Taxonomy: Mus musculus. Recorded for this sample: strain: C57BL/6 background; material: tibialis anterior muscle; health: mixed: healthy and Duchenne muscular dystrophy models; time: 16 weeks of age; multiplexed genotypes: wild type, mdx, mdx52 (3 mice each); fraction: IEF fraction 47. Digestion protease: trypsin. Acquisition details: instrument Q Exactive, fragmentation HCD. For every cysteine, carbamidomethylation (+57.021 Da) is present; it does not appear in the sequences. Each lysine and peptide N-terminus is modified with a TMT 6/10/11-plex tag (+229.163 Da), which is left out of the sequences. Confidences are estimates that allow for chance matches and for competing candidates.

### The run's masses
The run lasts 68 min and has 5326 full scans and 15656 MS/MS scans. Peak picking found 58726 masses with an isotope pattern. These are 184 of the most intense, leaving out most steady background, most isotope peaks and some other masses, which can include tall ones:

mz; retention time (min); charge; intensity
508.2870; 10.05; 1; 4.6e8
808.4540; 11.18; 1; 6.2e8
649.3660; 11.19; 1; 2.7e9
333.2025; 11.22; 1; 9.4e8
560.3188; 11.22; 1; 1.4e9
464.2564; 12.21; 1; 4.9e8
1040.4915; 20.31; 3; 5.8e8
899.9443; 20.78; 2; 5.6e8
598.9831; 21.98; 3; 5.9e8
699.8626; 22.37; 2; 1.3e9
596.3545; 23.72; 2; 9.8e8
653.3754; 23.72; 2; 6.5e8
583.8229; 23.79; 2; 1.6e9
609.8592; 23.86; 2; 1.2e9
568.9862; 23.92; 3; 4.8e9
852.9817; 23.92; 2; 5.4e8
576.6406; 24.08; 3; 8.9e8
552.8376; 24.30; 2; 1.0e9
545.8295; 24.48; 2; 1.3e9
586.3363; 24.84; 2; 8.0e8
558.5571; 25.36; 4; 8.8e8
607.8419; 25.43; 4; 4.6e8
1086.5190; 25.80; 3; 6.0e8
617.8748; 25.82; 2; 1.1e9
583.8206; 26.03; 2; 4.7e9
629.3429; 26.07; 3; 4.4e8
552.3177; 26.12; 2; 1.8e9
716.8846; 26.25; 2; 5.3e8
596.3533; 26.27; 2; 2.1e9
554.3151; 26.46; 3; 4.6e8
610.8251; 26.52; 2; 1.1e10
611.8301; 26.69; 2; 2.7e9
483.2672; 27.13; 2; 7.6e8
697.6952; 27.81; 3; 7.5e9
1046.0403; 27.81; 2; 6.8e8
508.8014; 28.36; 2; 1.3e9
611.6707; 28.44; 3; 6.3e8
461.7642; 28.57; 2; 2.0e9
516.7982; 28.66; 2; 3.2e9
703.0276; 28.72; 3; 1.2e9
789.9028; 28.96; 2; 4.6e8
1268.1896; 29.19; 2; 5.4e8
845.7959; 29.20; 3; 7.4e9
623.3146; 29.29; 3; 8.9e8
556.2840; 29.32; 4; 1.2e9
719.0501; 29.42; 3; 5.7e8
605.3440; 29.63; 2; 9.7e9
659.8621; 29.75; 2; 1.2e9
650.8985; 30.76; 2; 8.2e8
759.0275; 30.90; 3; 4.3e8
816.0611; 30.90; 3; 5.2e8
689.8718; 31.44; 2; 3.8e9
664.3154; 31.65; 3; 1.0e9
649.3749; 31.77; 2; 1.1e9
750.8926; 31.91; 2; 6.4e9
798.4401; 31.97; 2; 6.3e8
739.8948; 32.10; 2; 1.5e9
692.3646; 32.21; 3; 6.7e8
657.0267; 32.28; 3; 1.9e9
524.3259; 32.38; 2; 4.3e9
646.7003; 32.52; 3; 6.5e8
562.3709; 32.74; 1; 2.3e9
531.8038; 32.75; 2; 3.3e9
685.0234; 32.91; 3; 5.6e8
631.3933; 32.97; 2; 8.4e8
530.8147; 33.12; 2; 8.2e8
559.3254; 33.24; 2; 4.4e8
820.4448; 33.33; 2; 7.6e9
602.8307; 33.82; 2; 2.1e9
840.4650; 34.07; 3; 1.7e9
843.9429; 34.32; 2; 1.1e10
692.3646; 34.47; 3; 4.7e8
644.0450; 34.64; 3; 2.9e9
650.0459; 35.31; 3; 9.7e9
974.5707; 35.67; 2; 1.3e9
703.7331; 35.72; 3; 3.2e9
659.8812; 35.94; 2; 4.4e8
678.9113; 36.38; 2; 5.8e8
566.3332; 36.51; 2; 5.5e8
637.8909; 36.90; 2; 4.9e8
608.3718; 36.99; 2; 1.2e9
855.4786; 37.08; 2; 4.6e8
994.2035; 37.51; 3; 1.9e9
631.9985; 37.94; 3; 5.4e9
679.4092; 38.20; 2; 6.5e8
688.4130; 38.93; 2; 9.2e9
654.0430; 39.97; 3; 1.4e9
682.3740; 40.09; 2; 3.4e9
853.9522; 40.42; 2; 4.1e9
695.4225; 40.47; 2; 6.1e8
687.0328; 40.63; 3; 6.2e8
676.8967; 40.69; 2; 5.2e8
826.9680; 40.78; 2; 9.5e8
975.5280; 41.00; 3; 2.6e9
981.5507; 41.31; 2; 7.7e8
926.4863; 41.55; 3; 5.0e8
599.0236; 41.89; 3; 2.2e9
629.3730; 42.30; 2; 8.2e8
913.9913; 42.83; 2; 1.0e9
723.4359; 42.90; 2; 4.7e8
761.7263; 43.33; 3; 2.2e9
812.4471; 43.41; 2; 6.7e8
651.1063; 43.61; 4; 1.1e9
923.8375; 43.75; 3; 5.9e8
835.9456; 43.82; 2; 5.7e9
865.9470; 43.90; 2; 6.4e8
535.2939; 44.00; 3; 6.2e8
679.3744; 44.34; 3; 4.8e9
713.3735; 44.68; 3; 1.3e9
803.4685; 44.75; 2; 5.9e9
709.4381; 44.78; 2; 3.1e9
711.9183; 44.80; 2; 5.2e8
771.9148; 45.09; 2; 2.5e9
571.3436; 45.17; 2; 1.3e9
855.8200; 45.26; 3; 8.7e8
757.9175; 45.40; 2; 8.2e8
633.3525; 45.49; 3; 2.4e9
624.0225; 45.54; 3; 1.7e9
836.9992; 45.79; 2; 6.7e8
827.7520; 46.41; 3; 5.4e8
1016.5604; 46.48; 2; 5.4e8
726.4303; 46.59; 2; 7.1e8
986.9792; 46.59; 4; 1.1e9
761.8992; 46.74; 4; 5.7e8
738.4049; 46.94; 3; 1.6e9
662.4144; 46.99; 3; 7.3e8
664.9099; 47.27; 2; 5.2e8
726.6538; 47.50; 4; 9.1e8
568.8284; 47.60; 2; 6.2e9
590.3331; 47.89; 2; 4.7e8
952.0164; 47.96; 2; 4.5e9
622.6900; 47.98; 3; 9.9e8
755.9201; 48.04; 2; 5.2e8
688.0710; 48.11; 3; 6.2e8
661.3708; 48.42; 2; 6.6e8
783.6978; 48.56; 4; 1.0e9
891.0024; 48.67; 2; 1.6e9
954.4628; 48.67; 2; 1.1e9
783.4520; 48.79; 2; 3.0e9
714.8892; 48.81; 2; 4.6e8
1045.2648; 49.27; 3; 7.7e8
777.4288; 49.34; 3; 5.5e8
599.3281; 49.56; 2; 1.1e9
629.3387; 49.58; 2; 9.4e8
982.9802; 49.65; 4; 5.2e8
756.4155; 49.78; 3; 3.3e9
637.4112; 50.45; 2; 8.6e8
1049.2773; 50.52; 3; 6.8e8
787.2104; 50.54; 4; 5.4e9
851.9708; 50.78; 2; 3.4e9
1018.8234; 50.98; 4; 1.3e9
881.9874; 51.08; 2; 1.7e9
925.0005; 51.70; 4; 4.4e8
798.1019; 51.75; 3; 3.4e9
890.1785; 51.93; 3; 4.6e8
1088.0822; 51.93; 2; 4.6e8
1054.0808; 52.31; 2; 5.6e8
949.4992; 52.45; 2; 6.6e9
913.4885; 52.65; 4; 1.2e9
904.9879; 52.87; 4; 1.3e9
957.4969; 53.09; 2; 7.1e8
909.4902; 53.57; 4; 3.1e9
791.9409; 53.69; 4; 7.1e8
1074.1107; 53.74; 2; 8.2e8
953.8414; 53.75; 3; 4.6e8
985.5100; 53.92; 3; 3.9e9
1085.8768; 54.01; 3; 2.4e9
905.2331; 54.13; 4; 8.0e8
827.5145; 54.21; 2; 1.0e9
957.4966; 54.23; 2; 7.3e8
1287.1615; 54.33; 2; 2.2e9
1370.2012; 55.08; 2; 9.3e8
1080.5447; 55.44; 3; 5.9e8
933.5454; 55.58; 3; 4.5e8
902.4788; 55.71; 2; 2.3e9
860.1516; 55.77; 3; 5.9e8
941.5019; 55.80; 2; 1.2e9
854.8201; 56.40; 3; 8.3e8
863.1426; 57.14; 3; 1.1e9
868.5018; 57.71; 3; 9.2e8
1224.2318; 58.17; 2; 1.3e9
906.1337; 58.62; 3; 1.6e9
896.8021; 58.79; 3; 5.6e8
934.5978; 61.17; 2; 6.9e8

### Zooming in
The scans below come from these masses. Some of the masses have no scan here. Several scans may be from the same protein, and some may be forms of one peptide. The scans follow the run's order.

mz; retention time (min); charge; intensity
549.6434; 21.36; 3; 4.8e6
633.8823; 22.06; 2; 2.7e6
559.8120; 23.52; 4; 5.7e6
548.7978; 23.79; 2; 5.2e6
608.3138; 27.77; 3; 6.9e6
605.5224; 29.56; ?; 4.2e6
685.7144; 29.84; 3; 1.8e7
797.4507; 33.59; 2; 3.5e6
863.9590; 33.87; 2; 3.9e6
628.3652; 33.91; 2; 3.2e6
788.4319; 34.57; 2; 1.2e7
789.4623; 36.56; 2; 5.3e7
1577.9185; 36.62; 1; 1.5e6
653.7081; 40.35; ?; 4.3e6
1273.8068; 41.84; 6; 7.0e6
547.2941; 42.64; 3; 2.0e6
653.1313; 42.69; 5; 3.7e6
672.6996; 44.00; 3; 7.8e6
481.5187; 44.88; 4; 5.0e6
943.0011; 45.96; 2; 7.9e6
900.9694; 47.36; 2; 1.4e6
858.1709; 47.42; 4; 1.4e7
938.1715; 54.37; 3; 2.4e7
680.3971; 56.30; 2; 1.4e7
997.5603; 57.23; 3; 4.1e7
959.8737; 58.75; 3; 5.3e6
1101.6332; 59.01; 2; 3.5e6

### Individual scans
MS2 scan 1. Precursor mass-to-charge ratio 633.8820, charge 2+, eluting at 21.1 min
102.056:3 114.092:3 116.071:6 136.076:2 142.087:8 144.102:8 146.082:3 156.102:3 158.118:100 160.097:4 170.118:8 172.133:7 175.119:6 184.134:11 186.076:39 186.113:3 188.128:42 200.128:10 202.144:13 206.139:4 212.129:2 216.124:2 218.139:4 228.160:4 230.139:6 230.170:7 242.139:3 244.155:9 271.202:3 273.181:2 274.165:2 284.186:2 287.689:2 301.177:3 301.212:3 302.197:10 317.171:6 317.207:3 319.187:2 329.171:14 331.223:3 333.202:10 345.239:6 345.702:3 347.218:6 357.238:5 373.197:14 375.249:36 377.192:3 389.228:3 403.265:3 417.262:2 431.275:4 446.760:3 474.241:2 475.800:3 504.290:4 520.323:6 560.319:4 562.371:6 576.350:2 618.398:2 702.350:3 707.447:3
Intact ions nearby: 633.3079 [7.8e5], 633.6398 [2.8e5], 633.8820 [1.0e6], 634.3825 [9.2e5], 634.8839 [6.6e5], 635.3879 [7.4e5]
Assigned peaks: none
Interpretation: unidentified

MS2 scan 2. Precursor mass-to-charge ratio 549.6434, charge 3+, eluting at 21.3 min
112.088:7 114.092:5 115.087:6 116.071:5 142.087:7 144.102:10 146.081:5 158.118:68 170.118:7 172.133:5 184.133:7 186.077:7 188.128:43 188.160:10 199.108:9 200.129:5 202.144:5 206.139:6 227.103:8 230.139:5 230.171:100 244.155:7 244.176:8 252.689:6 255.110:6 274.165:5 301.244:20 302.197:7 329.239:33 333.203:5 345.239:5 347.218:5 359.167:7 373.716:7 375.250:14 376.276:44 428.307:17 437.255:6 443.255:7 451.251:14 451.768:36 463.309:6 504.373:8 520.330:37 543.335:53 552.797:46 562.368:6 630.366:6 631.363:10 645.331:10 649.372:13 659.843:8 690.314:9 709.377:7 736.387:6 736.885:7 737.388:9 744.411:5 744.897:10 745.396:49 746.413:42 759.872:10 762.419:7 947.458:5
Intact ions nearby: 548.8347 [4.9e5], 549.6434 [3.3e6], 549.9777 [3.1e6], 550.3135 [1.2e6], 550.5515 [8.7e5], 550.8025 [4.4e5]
Assigned peaks: 376.276: y1 | 463.309: y2 | 520.330: y3 | 649.372: y4 | 373.716: y5(2+) | 451.768: y6(2+) | 552.797: y8(2+) | 659.843: y10(2+) | 329.239: b1 | 428.307: b2 | 543.335: b3 | 630.366: b4 | 745.396: b5 | 451.251: b6(2+) | 631.363: y4-18 | 443.255: y6-17(2+) | 301.244: a1 | 199.108: internal PE-28 | 227.103: internal PE | 359.167: internal SDR | 112.088: Imm-R-17 | 230.171: whole tag
Interpretation: VVDSDRPEGSK (prob. 99%)

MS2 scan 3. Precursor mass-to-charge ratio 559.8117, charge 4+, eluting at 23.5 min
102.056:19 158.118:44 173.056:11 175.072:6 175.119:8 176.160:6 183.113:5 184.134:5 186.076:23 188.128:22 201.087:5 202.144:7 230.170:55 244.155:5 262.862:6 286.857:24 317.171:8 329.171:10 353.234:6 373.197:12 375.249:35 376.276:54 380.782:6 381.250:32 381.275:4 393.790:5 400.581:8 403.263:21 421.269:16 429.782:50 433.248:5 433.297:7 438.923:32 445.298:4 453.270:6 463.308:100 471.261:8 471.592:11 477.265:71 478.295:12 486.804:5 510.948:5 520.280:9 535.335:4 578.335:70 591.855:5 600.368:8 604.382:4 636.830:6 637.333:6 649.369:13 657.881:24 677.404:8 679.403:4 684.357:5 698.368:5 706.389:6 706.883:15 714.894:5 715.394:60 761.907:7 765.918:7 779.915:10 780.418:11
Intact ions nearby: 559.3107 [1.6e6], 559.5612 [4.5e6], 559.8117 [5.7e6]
Assigned peaks: 376.276: y1 | 463.308: y2 | 578.335: y3 | 677.404: y4 | 429.782: b3(2+) | 286.857: b3(3+) | 486.804: b4(2+) | 600.368: b6(2+) | 400.581: b6(3+) | 657.881: b7(2+) | 438.923: b7(3+) | 715.394: b8(2+) | 477.265: b8(3+) | 779.915: b9(2+) | 520.280: b9(3+) | 445.298: y2-18 | 421.269: b3-17(2+) | 478.295: b4-17(2+) | 591.855: b6-17(2+) | 649.369: b7-17(2+) | 706.389: b8-18(2+) | 706.883: b8-17(2+) | 102.056: Imm-E | 230.170: whole tag | 780.418: b9(2+)+i
Interpretation: RKDNLNDDEVDSK isolated at M+1 (prob. 99%)

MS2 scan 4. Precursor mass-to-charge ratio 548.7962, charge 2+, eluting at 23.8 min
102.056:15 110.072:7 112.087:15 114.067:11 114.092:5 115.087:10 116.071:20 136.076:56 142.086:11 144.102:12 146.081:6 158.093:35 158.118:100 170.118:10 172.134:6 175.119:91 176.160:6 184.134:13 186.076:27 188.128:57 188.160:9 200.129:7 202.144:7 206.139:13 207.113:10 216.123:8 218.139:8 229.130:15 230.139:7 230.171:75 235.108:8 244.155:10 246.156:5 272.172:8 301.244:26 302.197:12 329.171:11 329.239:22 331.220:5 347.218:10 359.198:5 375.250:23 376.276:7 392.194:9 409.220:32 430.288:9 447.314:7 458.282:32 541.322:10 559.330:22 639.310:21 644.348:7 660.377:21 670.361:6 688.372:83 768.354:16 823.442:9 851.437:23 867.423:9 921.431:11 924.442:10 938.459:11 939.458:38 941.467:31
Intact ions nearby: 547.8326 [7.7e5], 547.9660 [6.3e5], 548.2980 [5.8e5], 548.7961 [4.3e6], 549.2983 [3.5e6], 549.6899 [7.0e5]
Assigned peaks: 175.119: y1 | 246.156: y2 | 409.220: y3 | 639.310: y5 | 768.354: y6 | 329.239: b1 | 458.282: b2 | 559.330: b3 | 688.372: b4 | 851.437: b5 | 158.093: y1-17 | 229.130: y2-17 | 392.194: y3-17 | 541.322: b3-18 | 670.361: b4-18 | 301.244: a1 | 430.288: a2 | 660.377: a4 | 823.442: a5 | 207.113: internal YA-28 | 235.108: internal YA | 102.056: Imm-E | 112.087: Imm-R-17 | 136.076: Imm-Y | 230.171: whole tag
Interpretation: VETEYAR (prob. 99%)

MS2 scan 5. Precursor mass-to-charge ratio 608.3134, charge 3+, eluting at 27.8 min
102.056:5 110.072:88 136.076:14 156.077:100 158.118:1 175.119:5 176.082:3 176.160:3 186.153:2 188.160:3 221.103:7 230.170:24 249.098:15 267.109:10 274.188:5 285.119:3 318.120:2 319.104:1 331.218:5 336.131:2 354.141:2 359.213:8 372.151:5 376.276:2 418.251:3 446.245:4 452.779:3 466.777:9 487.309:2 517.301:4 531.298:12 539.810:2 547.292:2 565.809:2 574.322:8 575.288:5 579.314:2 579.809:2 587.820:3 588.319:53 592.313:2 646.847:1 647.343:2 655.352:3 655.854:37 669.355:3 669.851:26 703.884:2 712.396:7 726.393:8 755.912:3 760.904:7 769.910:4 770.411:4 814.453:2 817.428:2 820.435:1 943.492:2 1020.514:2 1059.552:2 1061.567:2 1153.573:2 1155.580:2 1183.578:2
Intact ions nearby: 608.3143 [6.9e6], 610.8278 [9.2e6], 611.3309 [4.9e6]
Assigned peaks: 156.077: y1 | 285.119: y2 | 372.151: y3 | 359.213: b1 | 446.245: b2 | 575.288: b3 | 466.777: b4(2+) | 531.298: b5(2+) | 588.319: b6(2+) | 669.851: b7(2+) | 726.393: b8(2+) | 769.910: b9(2+) | 267.109: y2-18 | 354.141: y3-18 | 579.314: b6-18(2+) | 579.809: b6-17(2+) | 760.904: b9-18(2+) | 331.218: a1 | 418.251: a2 | 547.292: a3 | 487.309: internal EK | 102.056: Imm-E | 110.072: Imm-H | 136.076: Imm-Y | 230.170: whole tag | 770.411: b9(2+)+i
Interpretation: ESEKENYLSEH (prob. 99%)

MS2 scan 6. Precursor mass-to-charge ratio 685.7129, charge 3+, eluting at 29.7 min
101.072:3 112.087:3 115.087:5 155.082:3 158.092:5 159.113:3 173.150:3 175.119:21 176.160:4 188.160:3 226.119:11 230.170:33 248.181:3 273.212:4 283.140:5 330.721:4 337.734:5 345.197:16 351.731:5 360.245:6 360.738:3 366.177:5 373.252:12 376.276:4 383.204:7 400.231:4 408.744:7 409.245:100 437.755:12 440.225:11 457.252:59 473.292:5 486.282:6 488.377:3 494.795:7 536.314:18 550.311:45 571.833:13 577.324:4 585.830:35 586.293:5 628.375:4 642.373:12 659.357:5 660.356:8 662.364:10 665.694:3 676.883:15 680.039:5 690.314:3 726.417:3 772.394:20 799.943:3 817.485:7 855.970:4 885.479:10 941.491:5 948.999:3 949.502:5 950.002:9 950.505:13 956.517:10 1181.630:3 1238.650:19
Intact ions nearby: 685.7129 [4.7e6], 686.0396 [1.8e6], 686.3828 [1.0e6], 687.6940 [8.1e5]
Assigned peaks: 175.119: y1 | 400.231: y3 | 457.252: y4 | 586.293: y5 | 772.394: y7 | 885.479: y8 | 956.517: y9 | 1181.630: y11 | 1238.650: y12 | 855.970: y14(2+) | 345.197: b1 | 351.731: b2(2+) | 817.485: b3 | 409.245: b3(2+) | 437.755: b4(2+) | 486.282: b5(2+) | 550.311: b6(2+) | 585.830: b7(2+) | 642.373: b8(2+) | 799.943: b11(2+) | 158.092: y1-17 | 383.204: y3-17 | 440.225: y4-17 | 676.883: b9-18(2+) | 726.417: b10-18(2+) | 680.039: prec-17(3+) | 155.082: internal GP | 226.119: internal PQ | 283.140: internal GPQ | 473.292: internal KD | 101.072: Imm-Q | 112.087: Imm-R-17 | 230.170: whole tag
Interpretation: DKDGPQAISVEGPQR (prob. 99%)

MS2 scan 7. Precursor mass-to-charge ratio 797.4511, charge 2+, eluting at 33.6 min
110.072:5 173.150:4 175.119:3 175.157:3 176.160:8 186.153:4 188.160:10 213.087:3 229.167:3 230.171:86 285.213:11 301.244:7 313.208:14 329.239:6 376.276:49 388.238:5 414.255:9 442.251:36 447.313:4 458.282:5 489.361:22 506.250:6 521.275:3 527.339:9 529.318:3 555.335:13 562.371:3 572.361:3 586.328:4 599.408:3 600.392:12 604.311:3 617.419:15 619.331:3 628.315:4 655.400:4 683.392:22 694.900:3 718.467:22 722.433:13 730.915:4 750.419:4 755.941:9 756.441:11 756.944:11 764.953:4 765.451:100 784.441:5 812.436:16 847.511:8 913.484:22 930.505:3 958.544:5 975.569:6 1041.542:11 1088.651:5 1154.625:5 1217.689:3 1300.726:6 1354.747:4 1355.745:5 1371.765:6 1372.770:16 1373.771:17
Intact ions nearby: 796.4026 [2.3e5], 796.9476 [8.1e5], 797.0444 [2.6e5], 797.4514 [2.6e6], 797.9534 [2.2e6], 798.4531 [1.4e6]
Assigned peaks: 376.276: y1 | 489.361: y2 | 617.419: y3 | 718.467: y4 | 847.511: y5 | 975.569: y6 | 1088.651: y7 | 1217.689: y8 | 506.250: b2 | 619.331: b3 | 599.408: y3-18 | 600.392: y3-17 | 958.544: y6-17 | 442.251: b2-64 | 555.335: b3-64 | 683.392: b4-64 | 812.436: b5-64 | 913.484: b6-64 | 1041.542: b7-64 | 1154.625: b8-64 | 765.451: prec-64(2+) | 230.171: whole tag
Interpretation: M[Oxidation]ELQETQLK (prob. 75%)

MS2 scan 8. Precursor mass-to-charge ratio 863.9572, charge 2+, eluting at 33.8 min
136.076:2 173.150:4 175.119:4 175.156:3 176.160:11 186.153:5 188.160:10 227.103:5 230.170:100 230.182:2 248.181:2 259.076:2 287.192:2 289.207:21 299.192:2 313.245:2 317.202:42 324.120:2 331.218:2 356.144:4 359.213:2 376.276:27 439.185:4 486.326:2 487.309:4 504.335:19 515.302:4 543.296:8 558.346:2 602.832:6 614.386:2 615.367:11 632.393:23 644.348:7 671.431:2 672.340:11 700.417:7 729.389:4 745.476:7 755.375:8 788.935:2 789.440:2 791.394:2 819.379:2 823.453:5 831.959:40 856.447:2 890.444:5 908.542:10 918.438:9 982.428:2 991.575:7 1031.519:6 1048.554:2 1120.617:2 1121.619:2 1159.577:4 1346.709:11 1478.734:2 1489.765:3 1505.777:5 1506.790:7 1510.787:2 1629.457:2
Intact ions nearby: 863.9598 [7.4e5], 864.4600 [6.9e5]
Assigned peaks: 376.276: y1 | 504.335: y2 | 632.393: y3 | 745.476: y4 | 908.542: y5 | 317.202: b1 | 543.296: b3 | 672.340: b4 | 819.379: b5 | 486.326: y2-18 | 487.309: y2-17 | 614.386: y3-18 | 615.367: y3-17 | 991.575: y6-64 | 1120.617: y7-64 | 1346.709: y9-64 | 755.375: b5-64 | 918.438: b6-64 | 1031.519: b7-64 | 1159.577: b8-64 | 289.207: a1 | 515.302: a3 | 644.348: a4 | 831.959: prec-64(2+) | 356.144: internal PEE | 136.076: Imm-Y | 230.170: whole tag | 1121.619: y7-64+i
Interpretation: SPEEM[Oxidation]YIQQK (prob. 99%)

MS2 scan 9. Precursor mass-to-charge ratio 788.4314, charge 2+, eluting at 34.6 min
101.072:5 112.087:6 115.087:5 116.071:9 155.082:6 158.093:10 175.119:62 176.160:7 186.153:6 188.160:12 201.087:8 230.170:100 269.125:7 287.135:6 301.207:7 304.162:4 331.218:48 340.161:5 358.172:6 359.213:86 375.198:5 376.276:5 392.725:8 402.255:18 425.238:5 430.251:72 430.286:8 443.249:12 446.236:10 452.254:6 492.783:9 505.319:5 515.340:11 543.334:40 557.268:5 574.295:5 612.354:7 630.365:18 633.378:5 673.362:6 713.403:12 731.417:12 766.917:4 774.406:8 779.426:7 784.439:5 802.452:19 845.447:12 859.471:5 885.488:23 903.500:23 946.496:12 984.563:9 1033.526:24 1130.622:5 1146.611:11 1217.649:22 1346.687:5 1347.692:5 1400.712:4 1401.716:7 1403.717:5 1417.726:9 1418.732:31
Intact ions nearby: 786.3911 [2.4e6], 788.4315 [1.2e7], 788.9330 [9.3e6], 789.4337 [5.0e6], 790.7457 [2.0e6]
Assigned peaks: 175.119: y1 | 304.162: y2 | 375.198: y3 | 446.236: y4 | 574.295: y5 | 673.362: y6 | 774.406: y7 | 845.447: y8 | 946.496: y9 | 1033.526: y10 | 1146.611: y11 | 1217.649: y12 | 359.213: b1 | 430.251: b2 | 543.334: b3 | 630.365: b4 | 731.417: b5 | 802.452: b6 | 903.500: b7 | 1130.622: b9 | 158.093: y1-17 | 287.135: y2-17 | 358.172: y3-17 | 557.268: y5-17 | 612.354: b4-18 | 713.403: b5-18 | 784.439: b6-18 | 885.488: b7-18 | 984.563: b8-18 | 331.218: a1 | 402.255: a2 | 515.340: a3 | 779.426: prec-18(2+) | 201.087: internal AE | 101.072: Imm-Q | 112.087: Imm-R-17 | 230.170: whole tag
Interpretation: EALSTATVQAAER (prob. 99%)

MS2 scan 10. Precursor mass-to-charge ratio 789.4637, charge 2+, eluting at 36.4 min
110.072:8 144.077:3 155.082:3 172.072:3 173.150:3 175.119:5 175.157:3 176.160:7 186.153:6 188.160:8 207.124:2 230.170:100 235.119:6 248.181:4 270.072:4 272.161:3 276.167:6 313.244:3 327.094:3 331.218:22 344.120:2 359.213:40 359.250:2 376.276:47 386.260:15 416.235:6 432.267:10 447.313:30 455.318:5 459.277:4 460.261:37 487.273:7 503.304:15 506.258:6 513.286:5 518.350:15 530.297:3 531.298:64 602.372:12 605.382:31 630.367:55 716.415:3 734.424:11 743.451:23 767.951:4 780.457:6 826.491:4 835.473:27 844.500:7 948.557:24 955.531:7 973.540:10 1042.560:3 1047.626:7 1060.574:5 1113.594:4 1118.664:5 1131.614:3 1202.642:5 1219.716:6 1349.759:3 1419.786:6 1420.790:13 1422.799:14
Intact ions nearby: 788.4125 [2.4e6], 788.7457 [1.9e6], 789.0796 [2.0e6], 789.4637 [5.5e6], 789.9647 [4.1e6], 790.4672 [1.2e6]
Assigned peaks: 376.276: y1 | 447.313: y2 | 518.350: y3 | 605.382: y4 | 734.424: y5 | 835.473: y6 | 948.557: y7 | 1047.626: y8 | 1118.664: y9 | 1219.716: y10 | 359.213: b1 | 460.261: b2 | 531.298: b3 | 630.367: b4 | 743.451: b5 | 844.500: b6 | 973.540: b7 | 1060.574: b8 | 1131.614: b9 | 1202.642: b10 | 359.250: y1-17 | 716.415: y5-18 | 513.286: b3-18 | 826.491: b6-18 | 955.531: b7-18 | 1042.560: b8-18 | 1113.594: b9-18 | 331.218: a1 | 432.267: a2 | 503.304: a3 | 602.372: a4 | 780.457: prec-18(2+) | 272.161: internal TAV | 230.170: whole tag
Interpretation: ETAVLTESAAK (prob. 99%)

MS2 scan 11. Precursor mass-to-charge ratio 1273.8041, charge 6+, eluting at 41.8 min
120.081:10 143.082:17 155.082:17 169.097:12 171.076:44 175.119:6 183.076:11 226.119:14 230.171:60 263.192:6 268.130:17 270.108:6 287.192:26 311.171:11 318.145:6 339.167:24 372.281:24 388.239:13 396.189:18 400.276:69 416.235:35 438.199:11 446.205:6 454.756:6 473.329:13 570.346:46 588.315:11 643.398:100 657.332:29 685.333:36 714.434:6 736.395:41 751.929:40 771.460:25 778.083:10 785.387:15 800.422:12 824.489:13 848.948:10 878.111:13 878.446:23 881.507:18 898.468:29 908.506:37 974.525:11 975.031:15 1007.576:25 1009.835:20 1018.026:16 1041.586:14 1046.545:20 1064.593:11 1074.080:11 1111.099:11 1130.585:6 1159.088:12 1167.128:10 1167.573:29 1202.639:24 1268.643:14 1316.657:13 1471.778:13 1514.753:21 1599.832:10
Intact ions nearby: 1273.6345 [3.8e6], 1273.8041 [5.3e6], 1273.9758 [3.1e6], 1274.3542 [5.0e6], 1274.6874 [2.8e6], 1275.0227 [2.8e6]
Assigned peaks: none
Interpretation: no peptide assigned

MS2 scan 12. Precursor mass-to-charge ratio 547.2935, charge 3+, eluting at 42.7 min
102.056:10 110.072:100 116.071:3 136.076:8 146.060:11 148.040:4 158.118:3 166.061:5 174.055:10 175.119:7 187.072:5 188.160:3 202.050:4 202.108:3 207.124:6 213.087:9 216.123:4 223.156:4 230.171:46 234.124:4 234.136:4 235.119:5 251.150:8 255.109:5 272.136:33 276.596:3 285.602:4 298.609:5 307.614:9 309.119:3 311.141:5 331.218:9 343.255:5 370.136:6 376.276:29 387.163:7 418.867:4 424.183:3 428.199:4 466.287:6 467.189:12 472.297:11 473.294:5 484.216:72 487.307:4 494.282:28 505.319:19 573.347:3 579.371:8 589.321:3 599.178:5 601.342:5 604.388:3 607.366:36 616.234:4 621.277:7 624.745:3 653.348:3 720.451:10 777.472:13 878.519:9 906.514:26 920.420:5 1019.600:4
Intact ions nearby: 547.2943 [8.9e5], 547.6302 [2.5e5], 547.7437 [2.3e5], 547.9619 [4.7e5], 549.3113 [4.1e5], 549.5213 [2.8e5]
Assigned peaks: 175.119: y1 | 272.136: y2 | 387.163: y3 | 484.216: y4 | 621.277: y5 | 311.141: y5(2+) | 920.420: y8 | 331.218: b1 | 494.282: b2 | 607.366: b3 | 720.451: b4 | 777.472: b5 | 906.514: b6 | 1019.600: b7 | 255.109: y2-17 | 370.136: y3-17 | 467.189: y4-17 | 466.287: a2 | 579.371: a3 | 878.519: a6 | 187.072: internal GE | 207.124: internal HP-28 | 213.087: internal PD | 223.156: internal LH-28 | 235.119: internal HP | 251.150: internal LH | 102.056: Imm-E | 110.072: Imm-H | 136.076: Imm-Y | 230.171: whole tag
Interpretation: TYIIGELHPDD[Dehydrated]R (prob. 90%)

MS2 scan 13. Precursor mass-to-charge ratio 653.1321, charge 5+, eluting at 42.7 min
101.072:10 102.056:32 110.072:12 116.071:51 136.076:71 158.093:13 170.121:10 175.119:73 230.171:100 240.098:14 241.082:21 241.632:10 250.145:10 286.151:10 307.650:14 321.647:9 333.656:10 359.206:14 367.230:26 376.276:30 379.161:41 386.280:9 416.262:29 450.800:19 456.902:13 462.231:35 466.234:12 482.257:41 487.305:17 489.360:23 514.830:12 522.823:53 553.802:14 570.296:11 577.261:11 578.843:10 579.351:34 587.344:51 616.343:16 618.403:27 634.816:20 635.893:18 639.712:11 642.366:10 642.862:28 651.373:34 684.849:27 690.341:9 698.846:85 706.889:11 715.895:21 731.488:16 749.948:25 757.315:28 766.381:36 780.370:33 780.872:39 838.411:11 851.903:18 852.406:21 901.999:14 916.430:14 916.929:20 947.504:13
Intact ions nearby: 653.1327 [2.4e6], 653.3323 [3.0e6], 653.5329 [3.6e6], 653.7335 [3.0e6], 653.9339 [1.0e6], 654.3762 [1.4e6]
Assigned peaks: 175.119: y1 | 416.262: y3 | 616.343: y5 | 487.305: y6(2+) | 587.344: y8(2+) | 651.373: y9(2+) | 715.895: y10(2+) | 367.230: b1 | 482.257: b2 | 241.632: b2(2+) | 321.647: b3(2+) | 757.315: b4 | 379.161: b4(2+) | 570.296: b7(2+) | 634.816: b8(2+) | 698.846: b9(2+) | 466.234: b9(3+) | 851.903: b11(2+) | 916.430: b12(2+) | 158.093: y1-17 | 286.151: y2-17 | 642.366: y9-18(2+) | 642.862: y9-17(2+) | 706.889: y10-18(2+) | 101.072: Imm-Q | 102.056: Imm-E | 110.072: Imm-H | 136.076: Imm-Y | 230.171: whole tag | 852.406: b11(2+)+i | 916.929: b12(2+)+i
Interpretation: HDCDLLREQYE[Methyl]EEQE[Methyl]GKAELQR (prob. 55%) or HDCDLLREQYE[Methyl]EEQEGKAE[Methyl]LQR (prob. 15%) or HDCDLLREQYE[Methyl]EE[Methyl]QEGKAELQR (prob. 10%) or HDCDLLREQYEE[Methyl]EQE[Methyl]GKAELQR (prob. 5%)
The site of the modification is ambiguous.

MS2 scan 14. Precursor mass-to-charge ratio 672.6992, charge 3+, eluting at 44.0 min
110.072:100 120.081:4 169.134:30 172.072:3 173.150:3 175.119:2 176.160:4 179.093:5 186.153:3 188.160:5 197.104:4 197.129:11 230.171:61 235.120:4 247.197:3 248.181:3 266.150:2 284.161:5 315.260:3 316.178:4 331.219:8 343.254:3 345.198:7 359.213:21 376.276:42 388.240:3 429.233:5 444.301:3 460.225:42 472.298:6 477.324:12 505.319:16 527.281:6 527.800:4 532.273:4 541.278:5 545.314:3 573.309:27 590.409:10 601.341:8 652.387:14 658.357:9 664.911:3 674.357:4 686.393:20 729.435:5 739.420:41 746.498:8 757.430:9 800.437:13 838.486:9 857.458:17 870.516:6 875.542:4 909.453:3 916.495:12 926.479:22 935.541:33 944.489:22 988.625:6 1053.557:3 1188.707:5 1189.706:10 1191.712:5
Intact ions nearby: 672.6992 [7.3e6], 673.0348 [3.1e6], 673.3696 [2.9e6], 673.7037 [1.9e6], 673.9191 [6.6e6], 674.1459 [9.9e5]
Assigned peaks: 376.276: y1 | 505.319: y2 | 652.387: y3 | 739.420: y4 | 838.486: y5 | 935.541: y6 | 345.198: b1 | 460.225: b2 | 573.309: b3 | 686.393: b4 | 800.437: b5 | 857.458: b6 | 944.489: b7 | 541.278: b8(2+) | 527.800: y7-18(2+) | 926.479: b7-18 | 532.273: b8-18(2+) | 545.314: a3 | 916.495: a7 | 169.134: internal PV-28 | 172.072: internal NG | 197.129: internal PV | 235.120: internal HP | 266.150: internal PVS-18 | 284.161: internal PVS | 110.072: Imm-H | 120.081: Imm-F | 230.171: whole tag
Interpretation: DDILNGSHPVSFEK (prob. 99%)

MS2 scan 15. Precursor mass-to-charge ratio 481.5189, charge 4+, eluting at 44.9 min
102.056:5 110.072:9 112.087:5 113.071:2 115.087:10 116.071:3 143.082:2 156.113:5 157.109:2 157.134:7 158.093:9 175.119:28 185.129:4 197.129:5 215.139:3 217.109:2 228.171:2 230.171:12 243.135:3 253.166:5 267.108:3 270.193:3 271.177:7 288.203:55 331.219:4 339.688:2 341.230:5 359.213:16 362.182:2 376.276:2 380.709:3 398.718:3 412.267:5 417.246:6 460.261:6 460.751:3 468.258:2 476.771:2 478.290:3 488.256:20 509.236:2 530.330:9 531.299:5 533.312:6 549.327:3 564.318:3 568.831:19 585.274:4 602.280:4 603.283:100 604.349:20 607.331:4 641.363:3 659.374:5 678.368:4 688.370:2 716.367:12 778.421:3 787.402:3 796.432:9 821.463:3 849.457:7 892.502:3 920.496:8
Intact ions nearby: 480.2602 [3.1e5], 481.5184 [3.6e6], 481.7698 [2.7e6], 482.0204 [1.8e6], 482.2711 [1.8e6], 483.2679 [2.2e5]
Assigned peaks: 175.119: y1 | 288.203: y2 | 417.246: y3 | 530.330: y4 | 659.374: y5 | 796.432: y6 | 398.718: y6(2+) | 476.771: y7(2+) | 533.312: y8(2+) | 568.831: y9(2+) | 604.349: y10(2+) | 359.213: b1 | 488.256: b2 | 603.283: b3 | 716.367: b4 | 787.402: b5 | 564.318: b8(2+) | 157.109: y1-18 | 158.093: y1-17 | 270.193: y2-18 | 271.177: y2-17 | 641.363: y5-18 | 778.421: y6-18 | 468.258: y7-17(2+) | 585.274: b3-18 | 331.219: a1 | 460.261: a2 | 688.370: a4 | 115.087: internal AA-28 | 143.082: internal AA | 157.134: internal LA-28 | 185.129: internal LA | 215.139: internal EI-28 | 243.135: internal EI | 267.108: internal HE | 341.230: internal ALR | 412.267: internal AALR | 478.290: internal ALRH | 509.236: internal HEIE | 102.056: Imm-E | 110.072: Imm-H | 112.087: Imm-R-17 | 230.171: whole tag
Interpretation: EEDLAALRHEIELR (prob. 99%)

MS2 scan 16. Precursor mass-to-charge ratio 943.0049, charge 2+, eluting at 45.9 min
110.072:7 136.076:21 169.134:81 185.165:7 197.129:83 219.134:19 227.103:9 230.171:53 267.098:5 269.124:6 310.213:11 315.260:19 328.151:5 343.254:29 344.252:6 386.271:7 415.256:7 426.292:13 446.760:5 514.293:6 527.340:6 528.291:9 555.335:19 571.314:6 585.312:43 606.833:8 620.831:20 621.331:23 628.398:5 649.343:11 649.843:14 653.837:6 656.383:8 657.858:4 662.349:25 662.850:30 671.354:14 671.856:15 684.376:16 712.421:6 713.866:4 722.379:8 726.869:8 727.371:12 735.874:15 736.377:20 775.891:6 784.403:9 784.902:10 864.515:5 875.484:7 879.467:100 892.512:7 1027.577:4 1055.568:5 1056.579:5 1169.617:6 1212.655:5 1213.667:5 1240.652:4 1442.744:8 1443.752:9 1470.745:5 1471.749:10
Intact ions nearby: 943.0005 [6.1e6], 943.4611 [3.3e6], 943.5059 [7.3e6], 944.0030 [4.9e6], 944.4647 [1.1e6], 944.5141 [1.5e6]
Assigned peaks: 219.134: y2 | 415.256: y4 | 386.271: b1 | 628.398: b3 | 892.512: b5 | 1055.568: b6 | 1169.617: b7 | 585.312: b7(2+) | 1240.652: b8 | 620.831: b8(2+) | 671.354: b9(2+) | 1470.745: b10 | 735.874: b10(2+) | 784.403: b11(2+) | 712.421: b4-17 | 875.484: b5-17 | 662.349: b9-18(2+) | 726.869: b10-18(2+) | 775.891: b11-17(2+) | 864.515: a5 | 1027.577: a6 | 1212.655: a8 | 1442.744: a10 | 310.213: internal PVI | 328.151: internal TEP | 136.076: Imm-Y | 230.171: whole tag | 621.331: b8(2+)+i | 662.850: b9-18(2+)+i | 671.856: b9(2+)+i | 727.371: b10-18(2+)+i | 736.377: b10(2+)+i | 784.902: b11(2+)+i | 1056.579: b6+i | 1213.667: a8+i | 1443.752: a10+i
Interpretation: RLETYYNATEPVIS (prob. 99%)

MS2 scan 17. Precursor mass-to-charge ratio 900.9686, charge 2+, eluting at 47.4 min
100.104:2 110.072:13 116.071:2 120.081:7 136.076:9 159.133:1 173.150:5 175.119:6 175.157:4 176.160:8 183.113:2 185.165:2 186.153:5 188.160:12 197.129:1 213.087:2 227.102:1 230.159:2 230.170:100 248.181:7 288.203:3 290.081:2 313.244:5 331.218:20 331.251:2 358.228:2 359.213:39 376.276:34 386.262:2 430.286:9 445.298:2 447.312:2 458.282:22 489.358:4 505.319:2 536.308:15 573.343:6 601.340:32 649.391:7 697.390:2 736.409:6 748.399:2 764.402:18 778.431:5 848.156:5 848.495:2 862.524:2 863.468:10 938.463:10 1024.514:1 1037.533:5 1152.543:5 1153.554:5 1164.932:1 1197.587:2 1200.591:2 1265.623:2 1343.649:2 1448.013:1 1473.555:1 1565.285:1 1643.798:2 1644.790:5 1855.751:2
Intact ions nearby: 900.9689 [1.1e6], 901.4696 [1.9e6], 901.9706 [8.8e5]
Assigned peaks: 376.276: y1 | 536.308: y2 | 649.391: y3 | 778.431: y4 | 938.463: y5 | 1037.533: y6 | 1200.591: y7 | 1343.649: y8 | 359.213: b1 | 458.282: b2 | 601.340: b3 | 764.402: b4 | 863.468: b5 | 1152.543: b7 | 1265.623: b8 | 331.218: a1 | 430.286: a2 | 573.343: a3 | 736.409: a4 | 290.081: internal CE | 136.076: Imm-Y | 230.170: whole tag | 1153.554: b7+i
Interpretation: EVE[Methyl]YVCELCK (prob. 90%)

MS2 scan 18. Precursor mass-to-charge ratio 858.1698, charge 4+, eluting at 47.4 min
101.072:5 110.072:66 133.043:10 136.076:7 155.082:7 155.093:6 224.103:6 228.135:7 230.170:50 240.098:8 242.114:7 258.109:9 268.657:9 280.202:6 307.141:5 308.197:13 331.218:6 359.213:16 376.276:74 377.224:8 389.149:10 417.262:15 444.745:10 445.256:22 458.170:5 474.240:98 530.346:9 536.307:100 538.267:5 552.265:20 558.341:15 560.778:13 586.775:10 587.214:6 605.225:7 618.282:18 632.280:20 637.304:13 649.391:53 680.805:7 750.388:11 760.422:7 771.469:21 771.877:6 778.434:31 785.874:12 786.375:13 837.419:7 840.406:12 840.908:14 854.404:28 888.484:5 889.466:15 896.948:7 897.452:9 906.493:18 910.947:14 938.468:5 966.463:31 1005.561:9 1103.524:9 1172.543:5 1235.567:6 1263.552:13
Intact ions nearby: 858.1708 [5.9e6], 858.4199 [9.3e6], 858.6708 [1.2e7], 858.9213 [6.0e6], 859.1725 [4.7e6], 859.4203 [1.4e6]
Assigned peaks: 376.276: y1 | 536.307: y2 | 268.657: y2(2+) | 649.391: y3 | 778.434: y4 | 906.493: y5 | 1005.561: y6 | 359.213: b1 | 474.240: b2 | 637.304: b3 | 750.388: b4 | 837.419: b5 | 966.463: b6 | 1103.524: b7 | 552.265: b7(2+) | 1263.552: b8 | 632.280: b8(2+) | 680.805: b9(2+) | 785.874: b11(2+) | 854.404: b12(2+) | 910.947: b13(2+) | 760.422: y4-18 | 888.484: y5-18 | 889.466: y5-17 | 444.745: y5-18(2+) | 331.218: a1 | 938.468: a6 | 228.135: internal VQ | 240.098: internal QE-18 | 258.109: internal QE | 308.197: internal PPL | 389.149: internal P[Oxidation]GSM | 445.256: internal PPLH | 558.341: internal PPLHI | 605.225: internal P[Oxidation]GSMSE | 101.072: Imm-Q | 110.072: Imm-H | 133.043: Imm-C(cam) | 136.076: Imm-Y | 230.170: whole tag | 786.375: b11(2+)+i
Interpretation: EN[Deamidated]YLSEHCPPLHIP[Oxidation]GSMSEVQELCK (prob. 70%) or EN[Deamidated]YLSEHCPPLHIPGSM[Oxidation]SEVQELCK (prob. 30%)
The site of the modification is ambiguous.

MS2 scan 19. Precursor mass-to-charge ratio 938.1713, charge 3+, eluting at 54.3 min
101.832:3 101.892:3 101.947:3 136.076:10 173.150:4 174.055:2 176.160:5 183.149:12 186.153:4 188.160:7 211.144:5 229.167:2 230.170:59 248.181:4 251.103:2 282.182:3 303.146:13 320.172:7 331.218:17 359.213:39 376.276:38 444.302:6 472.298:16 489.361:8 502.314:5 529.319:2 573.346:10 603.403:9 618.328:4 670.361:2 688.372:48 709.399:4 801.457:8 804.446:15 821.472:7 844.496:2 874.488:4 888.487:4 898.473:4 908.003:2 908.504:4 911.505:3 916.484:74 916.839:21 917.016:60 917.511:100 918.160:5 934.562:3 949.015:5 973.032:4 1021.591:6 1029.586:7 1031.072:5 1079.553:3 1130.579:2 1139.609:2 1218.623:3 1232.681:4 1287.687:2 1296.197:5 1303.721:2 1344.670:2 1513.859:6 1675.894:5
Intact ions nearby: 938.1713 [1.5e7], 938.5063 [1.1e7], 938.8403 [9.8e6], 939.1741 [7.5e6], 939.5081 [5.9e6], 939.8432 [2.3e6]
Assigned peaks: 376.276: y1 | 489.361: y2 | 603.403: y3 | 821.472: y4 | 934.562: y5 | 1021.591: y6 | 949.015: y13(2+) | 359.213: b1 | 472.298: b2 | 573.346: b3 | 688.372: b4 | 801.457: b5 | 916.484: b6 | 1079.553: b7 | 618.328: b8(2+) | 804.446: y4-17 | 1232.681: y8-64 | 1303.721: y9-64 | 1513.859: y11-64 | 917.016: y13-64(2+) | 670.361: b4-18 | 898.473: b6-18 | 1218.623: b8-17 | 331.218: a1 | 444.302: a2 | 888.487: a6 | 916.839: prec-64(3+) | 183.149: internal PI-28 | 211.144: internal PI | 282.182: internal PIA | 320.172: internal YR | 136.076: Imm-Y | 230.170: whole tag | 917.511: y13-64(2+)+i
Interpretation: ELTDLDYRPIAM[Oxidation]QSLW[Dioxidation]NIK (prob. 85%)

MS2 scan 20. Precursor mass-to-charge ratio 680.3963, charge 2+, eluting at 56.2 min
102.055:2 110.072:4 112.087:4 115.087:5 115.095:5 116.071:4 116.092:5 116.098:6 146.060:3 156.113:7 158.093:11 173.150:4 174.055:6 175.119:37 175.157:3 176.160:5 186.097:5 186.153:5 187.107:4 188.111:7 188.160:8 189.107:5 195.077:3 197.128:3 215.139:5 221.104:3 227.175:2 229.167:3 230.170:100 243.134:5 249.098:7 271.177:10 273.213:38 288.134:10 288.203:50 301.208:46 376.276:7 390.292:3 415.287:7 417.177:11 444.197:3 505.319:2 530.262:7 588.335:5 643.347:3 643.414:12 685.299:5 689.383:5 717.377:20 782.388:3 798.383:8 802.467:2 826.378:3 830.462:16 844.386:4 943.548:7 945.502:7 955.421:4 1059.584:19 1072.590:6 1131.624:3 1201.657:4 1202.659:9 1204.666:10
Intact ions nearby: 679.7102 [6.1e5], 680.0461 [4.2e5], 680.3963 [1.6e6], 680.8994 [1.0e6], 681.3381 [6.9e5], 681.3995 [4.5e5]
Assigned peaks: 175.119: y1 | 288.203: y2 | 643.414: y5 | 1059.584: y8 | 301.208: b1 | 588.335: b3 | 717.377: b4 | 830.462: b5 | 943.548: b6 | 1072.590: b7 | 158.093: y1-17 | 271.177: y2-17 | 945.502: y7-17 | 273.213: a1 | 689.383: a4 | 802.467: a5 | 215.139: internal EL-28 | 227.175: internal LL | 243.134: internal EL | 288.134: internal PW[Trp->Kynurenin] | 417.177: internal PW[Trp->Kynurenin]E | 530.262: internal PW[Trp->Kynurenin]EL | 643.347: internal PW[Trp->Kynurenin]ELL | 102.055: Imm-E | 112.087: Imm-R-17 | 230.170: whole tag
Interpretation: APW[Trp->Kynurenin]ELLELR (prob. 90%)

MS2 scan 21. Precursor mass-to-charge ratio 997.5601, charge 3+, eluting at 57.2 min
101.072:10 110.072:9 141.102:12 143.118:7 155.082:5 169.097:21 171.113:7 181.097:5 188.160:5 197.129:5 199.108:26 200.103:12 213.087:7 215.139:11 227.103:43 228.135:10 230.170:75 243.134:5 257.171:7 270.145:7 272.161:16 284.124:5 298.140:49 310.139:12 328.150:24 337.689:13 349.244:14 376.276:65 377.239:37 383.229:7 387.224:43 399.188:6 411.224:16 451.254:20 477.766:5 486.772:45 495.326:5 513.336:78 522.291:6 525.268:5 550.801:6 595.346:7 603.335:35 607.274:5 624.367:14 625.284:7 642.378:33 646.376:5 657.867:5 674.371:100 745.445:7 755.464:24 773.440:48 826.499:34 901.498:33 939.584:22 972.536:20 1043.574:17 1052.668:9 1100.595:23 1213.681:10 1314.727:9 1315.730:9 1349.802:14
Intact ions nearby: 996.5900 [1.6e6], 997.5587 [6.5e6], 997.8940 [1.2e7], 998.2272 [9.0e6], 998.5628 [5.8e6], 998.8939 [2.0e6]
Assigned peaks: 376.276: y1 | 513.336: y2 | 257.171: y2(2+) | 642.378: y3 | 755.464: y4 | 826.499: y5 | 939.584: y6 | 1052.668: y7 | 1349.802: y10 | 377.239: b1 | 603.335: b3 | 674.371: b4 | 773.440: b5 | 901.498: b6 | 972.536: b7 | 1043.574: b8 | 1100.595: b9 | 1213.681: b10 | 1314.727: b11 | 495.326: y2-18 | 624.367: y3-18 | 349.244: a1 | 646.376: a4 | 745.445: a5 | 141.102: internal PA-28 | 143.118: internal AV-28 | 169.097: internal PA | 171.113: internal AV | 181.097: internal TP-18 | 197.129: internal LT-18 | 199.108: internal TP | 200.103: internal QA | 215.139: internal LT | 227.103: internal PE | 228.135: internal VQ | 243.134: internal EI | 270.145: internal TPA | 272.161: internal GLT | 298.140: internal PEA | 310.139: internal TPE-18 | 328.150: internal TPE | 399.188: internal ETPA | 411.224: internal PAEI | 525.268: internal PEAVQ | 595.346: internal PAEILA | 625.284: internal PETPAE | 101.072: Imm-Q | 110.072: Imm-H | 230.170: whole tag | 1315.730: b11+i
Interpretation: FPEAVQAAGLTPETPAEILALEHK (prob. 99%)

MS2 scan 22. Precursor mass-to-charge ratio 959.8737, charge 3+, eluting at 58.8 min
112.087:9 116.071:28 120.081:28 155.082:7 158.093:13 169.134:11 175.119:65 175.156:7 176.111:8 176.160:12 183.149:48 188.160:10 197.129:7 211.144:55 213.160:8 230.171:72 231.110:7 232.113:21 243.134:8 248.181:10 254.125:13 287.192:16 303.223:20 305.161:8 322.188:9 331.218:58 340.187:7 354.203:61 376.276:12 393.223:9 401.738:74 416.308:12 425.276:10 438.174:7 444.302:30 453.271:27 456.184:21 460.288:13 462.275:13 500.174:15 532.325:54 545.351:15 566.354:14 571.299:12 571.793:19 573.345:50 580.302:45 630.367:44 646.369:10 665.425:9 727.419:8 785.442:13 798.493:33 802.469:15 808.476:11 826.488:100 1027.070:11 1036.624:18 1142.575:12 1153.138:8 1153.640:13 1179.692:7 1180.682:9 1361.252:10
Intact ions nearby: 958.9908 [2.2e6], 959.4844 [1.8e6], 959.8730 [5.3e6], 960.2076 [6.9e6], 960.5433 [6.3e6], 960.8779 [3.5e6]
Assigned peaks: 175.119: y1 | 322.188: y2 | 532.325: y4 | 802.469: y6 | 401.738: y6(2+) | 580.302: y9(2+) | 1153.138: y20(2+) | 331.218: b1 | 444.302: b2 | 573.345: b3 | 630.367: b4 | 727.419: b5 | 826.488: b6 | 1036.624: b8 | 1179.692: b9 | 158.093: y1-17 | 305.161: y2-17 | 785.442: y6-17 | 393.223: y6-17(2+) | 1142.575: y9-17 | 571.299: y9-18(2+) | 571.793: y9-17(2+) | 808.476: b6-18 | 303.223: a1 | 416.308: a2 | 545.351: a3 | 798.493: a6 | 155.082: internal GP | 169.134: internal PV-28 | 183.149: internal PL-28 | 197.129: internal PV | 211.144: internal PL | 213.160: internal VI | 243.134: internal LE | 354.203: internal PLE[Methyl] | 453.271: internal VPLE[Methyl] | 566.354: internal PLE[Methyl]VI | 665.425: internal PLE[Methyl]VIV | 112.087: Imm-R-17 | 120.081: Imm-F | 230.171: whole tag | 1153.640: y20(2+)+i
Interpretation: TLEGPVPLE[Methyl]VIVIDQNDNRPIFR (prob. 85%)

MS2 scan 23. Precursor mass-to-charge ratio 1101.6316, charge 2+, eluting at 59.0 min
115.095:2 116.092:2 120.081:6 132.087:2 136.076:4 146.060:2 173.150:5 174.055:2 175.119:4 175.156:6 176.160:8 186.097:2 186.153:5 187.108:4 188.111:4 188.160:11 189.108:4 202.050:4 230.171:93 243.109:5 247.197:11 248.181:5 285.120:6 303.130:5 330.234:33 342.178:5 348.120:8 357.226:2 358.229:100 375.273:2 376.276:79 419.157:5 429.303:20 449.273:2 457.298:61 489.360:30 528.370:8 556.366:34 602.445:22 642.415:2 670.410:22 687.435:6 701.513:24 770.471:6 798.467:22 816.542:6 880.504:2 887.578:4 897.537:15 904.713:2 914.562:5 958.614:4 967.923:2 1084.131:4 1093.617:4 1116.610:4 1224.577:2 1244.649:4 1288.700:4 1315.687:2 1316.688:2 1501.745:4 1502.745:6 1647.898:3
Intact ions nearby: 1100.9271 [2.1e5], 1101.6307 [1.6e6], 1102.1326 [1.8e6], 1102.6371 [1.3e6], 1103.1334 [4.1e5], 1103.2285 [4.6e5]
Assigned peaks: 376.276: y1 | 489.360: y2 | 602.445: y3 | 701.513: y4 | 816.542: y5 | 887.578: y6 | 958.614: y7 | 358.229: b1 | 457.298: b2 | 556.366: b3 | 670.410: b4 | 798.467: b5 | 897.537: b6 | 1244.649: b8 | 1315.687: b9 | 1501.745: b11 | 1288.700: y9-17 | 880.504: b6-17 | 330.234: a1 | 429.303: a2 | 528.370: a3 | 642.415: a4 | 770.471: a5 | 243.109: internal NQ | 342.178: internal VNQ | 348.120: internal W[Dioxidation]E | 419.157: internal W[Dioxidation]EA | 230.171: whole tag | 1316.688: b9+i | 1502.745: b11+i
Interpretation: QVVNQVW[Dioxidation]EAADVLIK (prob. 90%)

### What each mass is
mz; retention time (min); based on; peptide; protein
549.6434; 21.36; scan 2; VVDSDRPEGSK; Cdh13
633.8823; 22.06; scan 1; unassigned; -
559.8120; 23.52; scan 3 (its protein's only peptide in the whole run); RKDNLNDDEVDSK isolated at M+1; Lyn (rests on one peptide)
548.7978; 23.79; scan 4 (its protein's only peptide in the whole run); VETEYAR; Tead1 (or a close relative) (rests on one peptide)
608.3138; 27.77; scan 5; ESEKENYLSEH; Tnni2
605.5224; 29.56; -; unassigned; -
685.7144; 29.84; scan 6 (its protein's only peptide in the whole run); DKDGPQAISVEGPQR; Tnxb (rests on one peptide)
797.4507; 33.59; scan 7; M[Oxidation]ELQETQLK (uncertain); -
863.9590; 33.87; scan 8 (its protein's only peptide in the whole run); SPEEM[Oxidation]YIQQK; Ctnnbip1 (rests on one peptide)
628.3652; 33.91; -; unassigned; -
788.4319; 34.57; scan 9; EALSTATVQAAER; Vps13c
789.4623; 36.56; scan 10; ETAVLTESAAK; Pbxip1
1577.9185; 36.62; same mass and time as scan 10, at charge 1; ETAVLTESAAK; Pbxip1
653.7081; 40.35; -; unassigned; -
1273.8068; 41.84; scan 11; unassigned; -
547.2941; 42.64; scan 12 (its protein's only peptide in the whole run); TYIIGELHPDD[Dehydrated]R; Cyb5a (rests on one peptide)
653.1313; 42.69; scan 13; HDCDLLREQYE[Methyl]EEQE[Methyl]GKAELQR (site uncertain); Myh8 (or a close relative)
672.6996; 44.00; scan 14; DDILNGSHPVSFEK; Tln2
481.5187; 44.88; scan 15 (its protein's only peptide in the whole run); EEDLAALRHEIELR; Opa1 (rests on one peptide)
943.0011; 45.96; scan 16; RLETYYNATEPVIS; Ak1
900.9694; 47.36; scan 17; EVE[Methyl]YVCELCK; Lmcd1
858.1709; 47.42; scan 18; EN[Deamidated]YLSEHCPPLHIP[Oxidation]GSMSEVQELCK (site uncertain); Tnni2
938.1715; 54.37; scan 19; ELTDLDYRPIAM[Oxidation]QSLW[Dioxidation]NIK; Inppl1
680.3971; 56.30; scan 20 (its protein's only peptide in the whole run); APW[Trp->Kynurenin]ELLELR; Yars1 (rests on one peptide)
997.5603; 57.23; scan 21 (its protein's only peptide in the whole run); FPEAVQAAGLTPETPAEILALEHK; Thnsl2 (rests on one peptide)
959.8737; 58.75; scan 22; TLEGPVPLE[Methyl]VIVIDQNDNRPIFR; Cdh13
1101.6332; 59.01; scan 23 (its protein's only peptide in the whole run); QVVNQVW[Dioxidation]EAADVLIK; Huwe1 (rests on one peptide)

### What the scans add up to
- Scans 2 and 22: 2 peptides of Cadherin-13 (Cdh13, Q9WTR5). These scans cover residues 162-172 and 224-246 of its 714 residues.
- Scans 5 and 18: 2 peptides of Troponin I, fast skeletal muscle (Tnni2, P13412). These scans cover residues 38-66 of its 182 residues.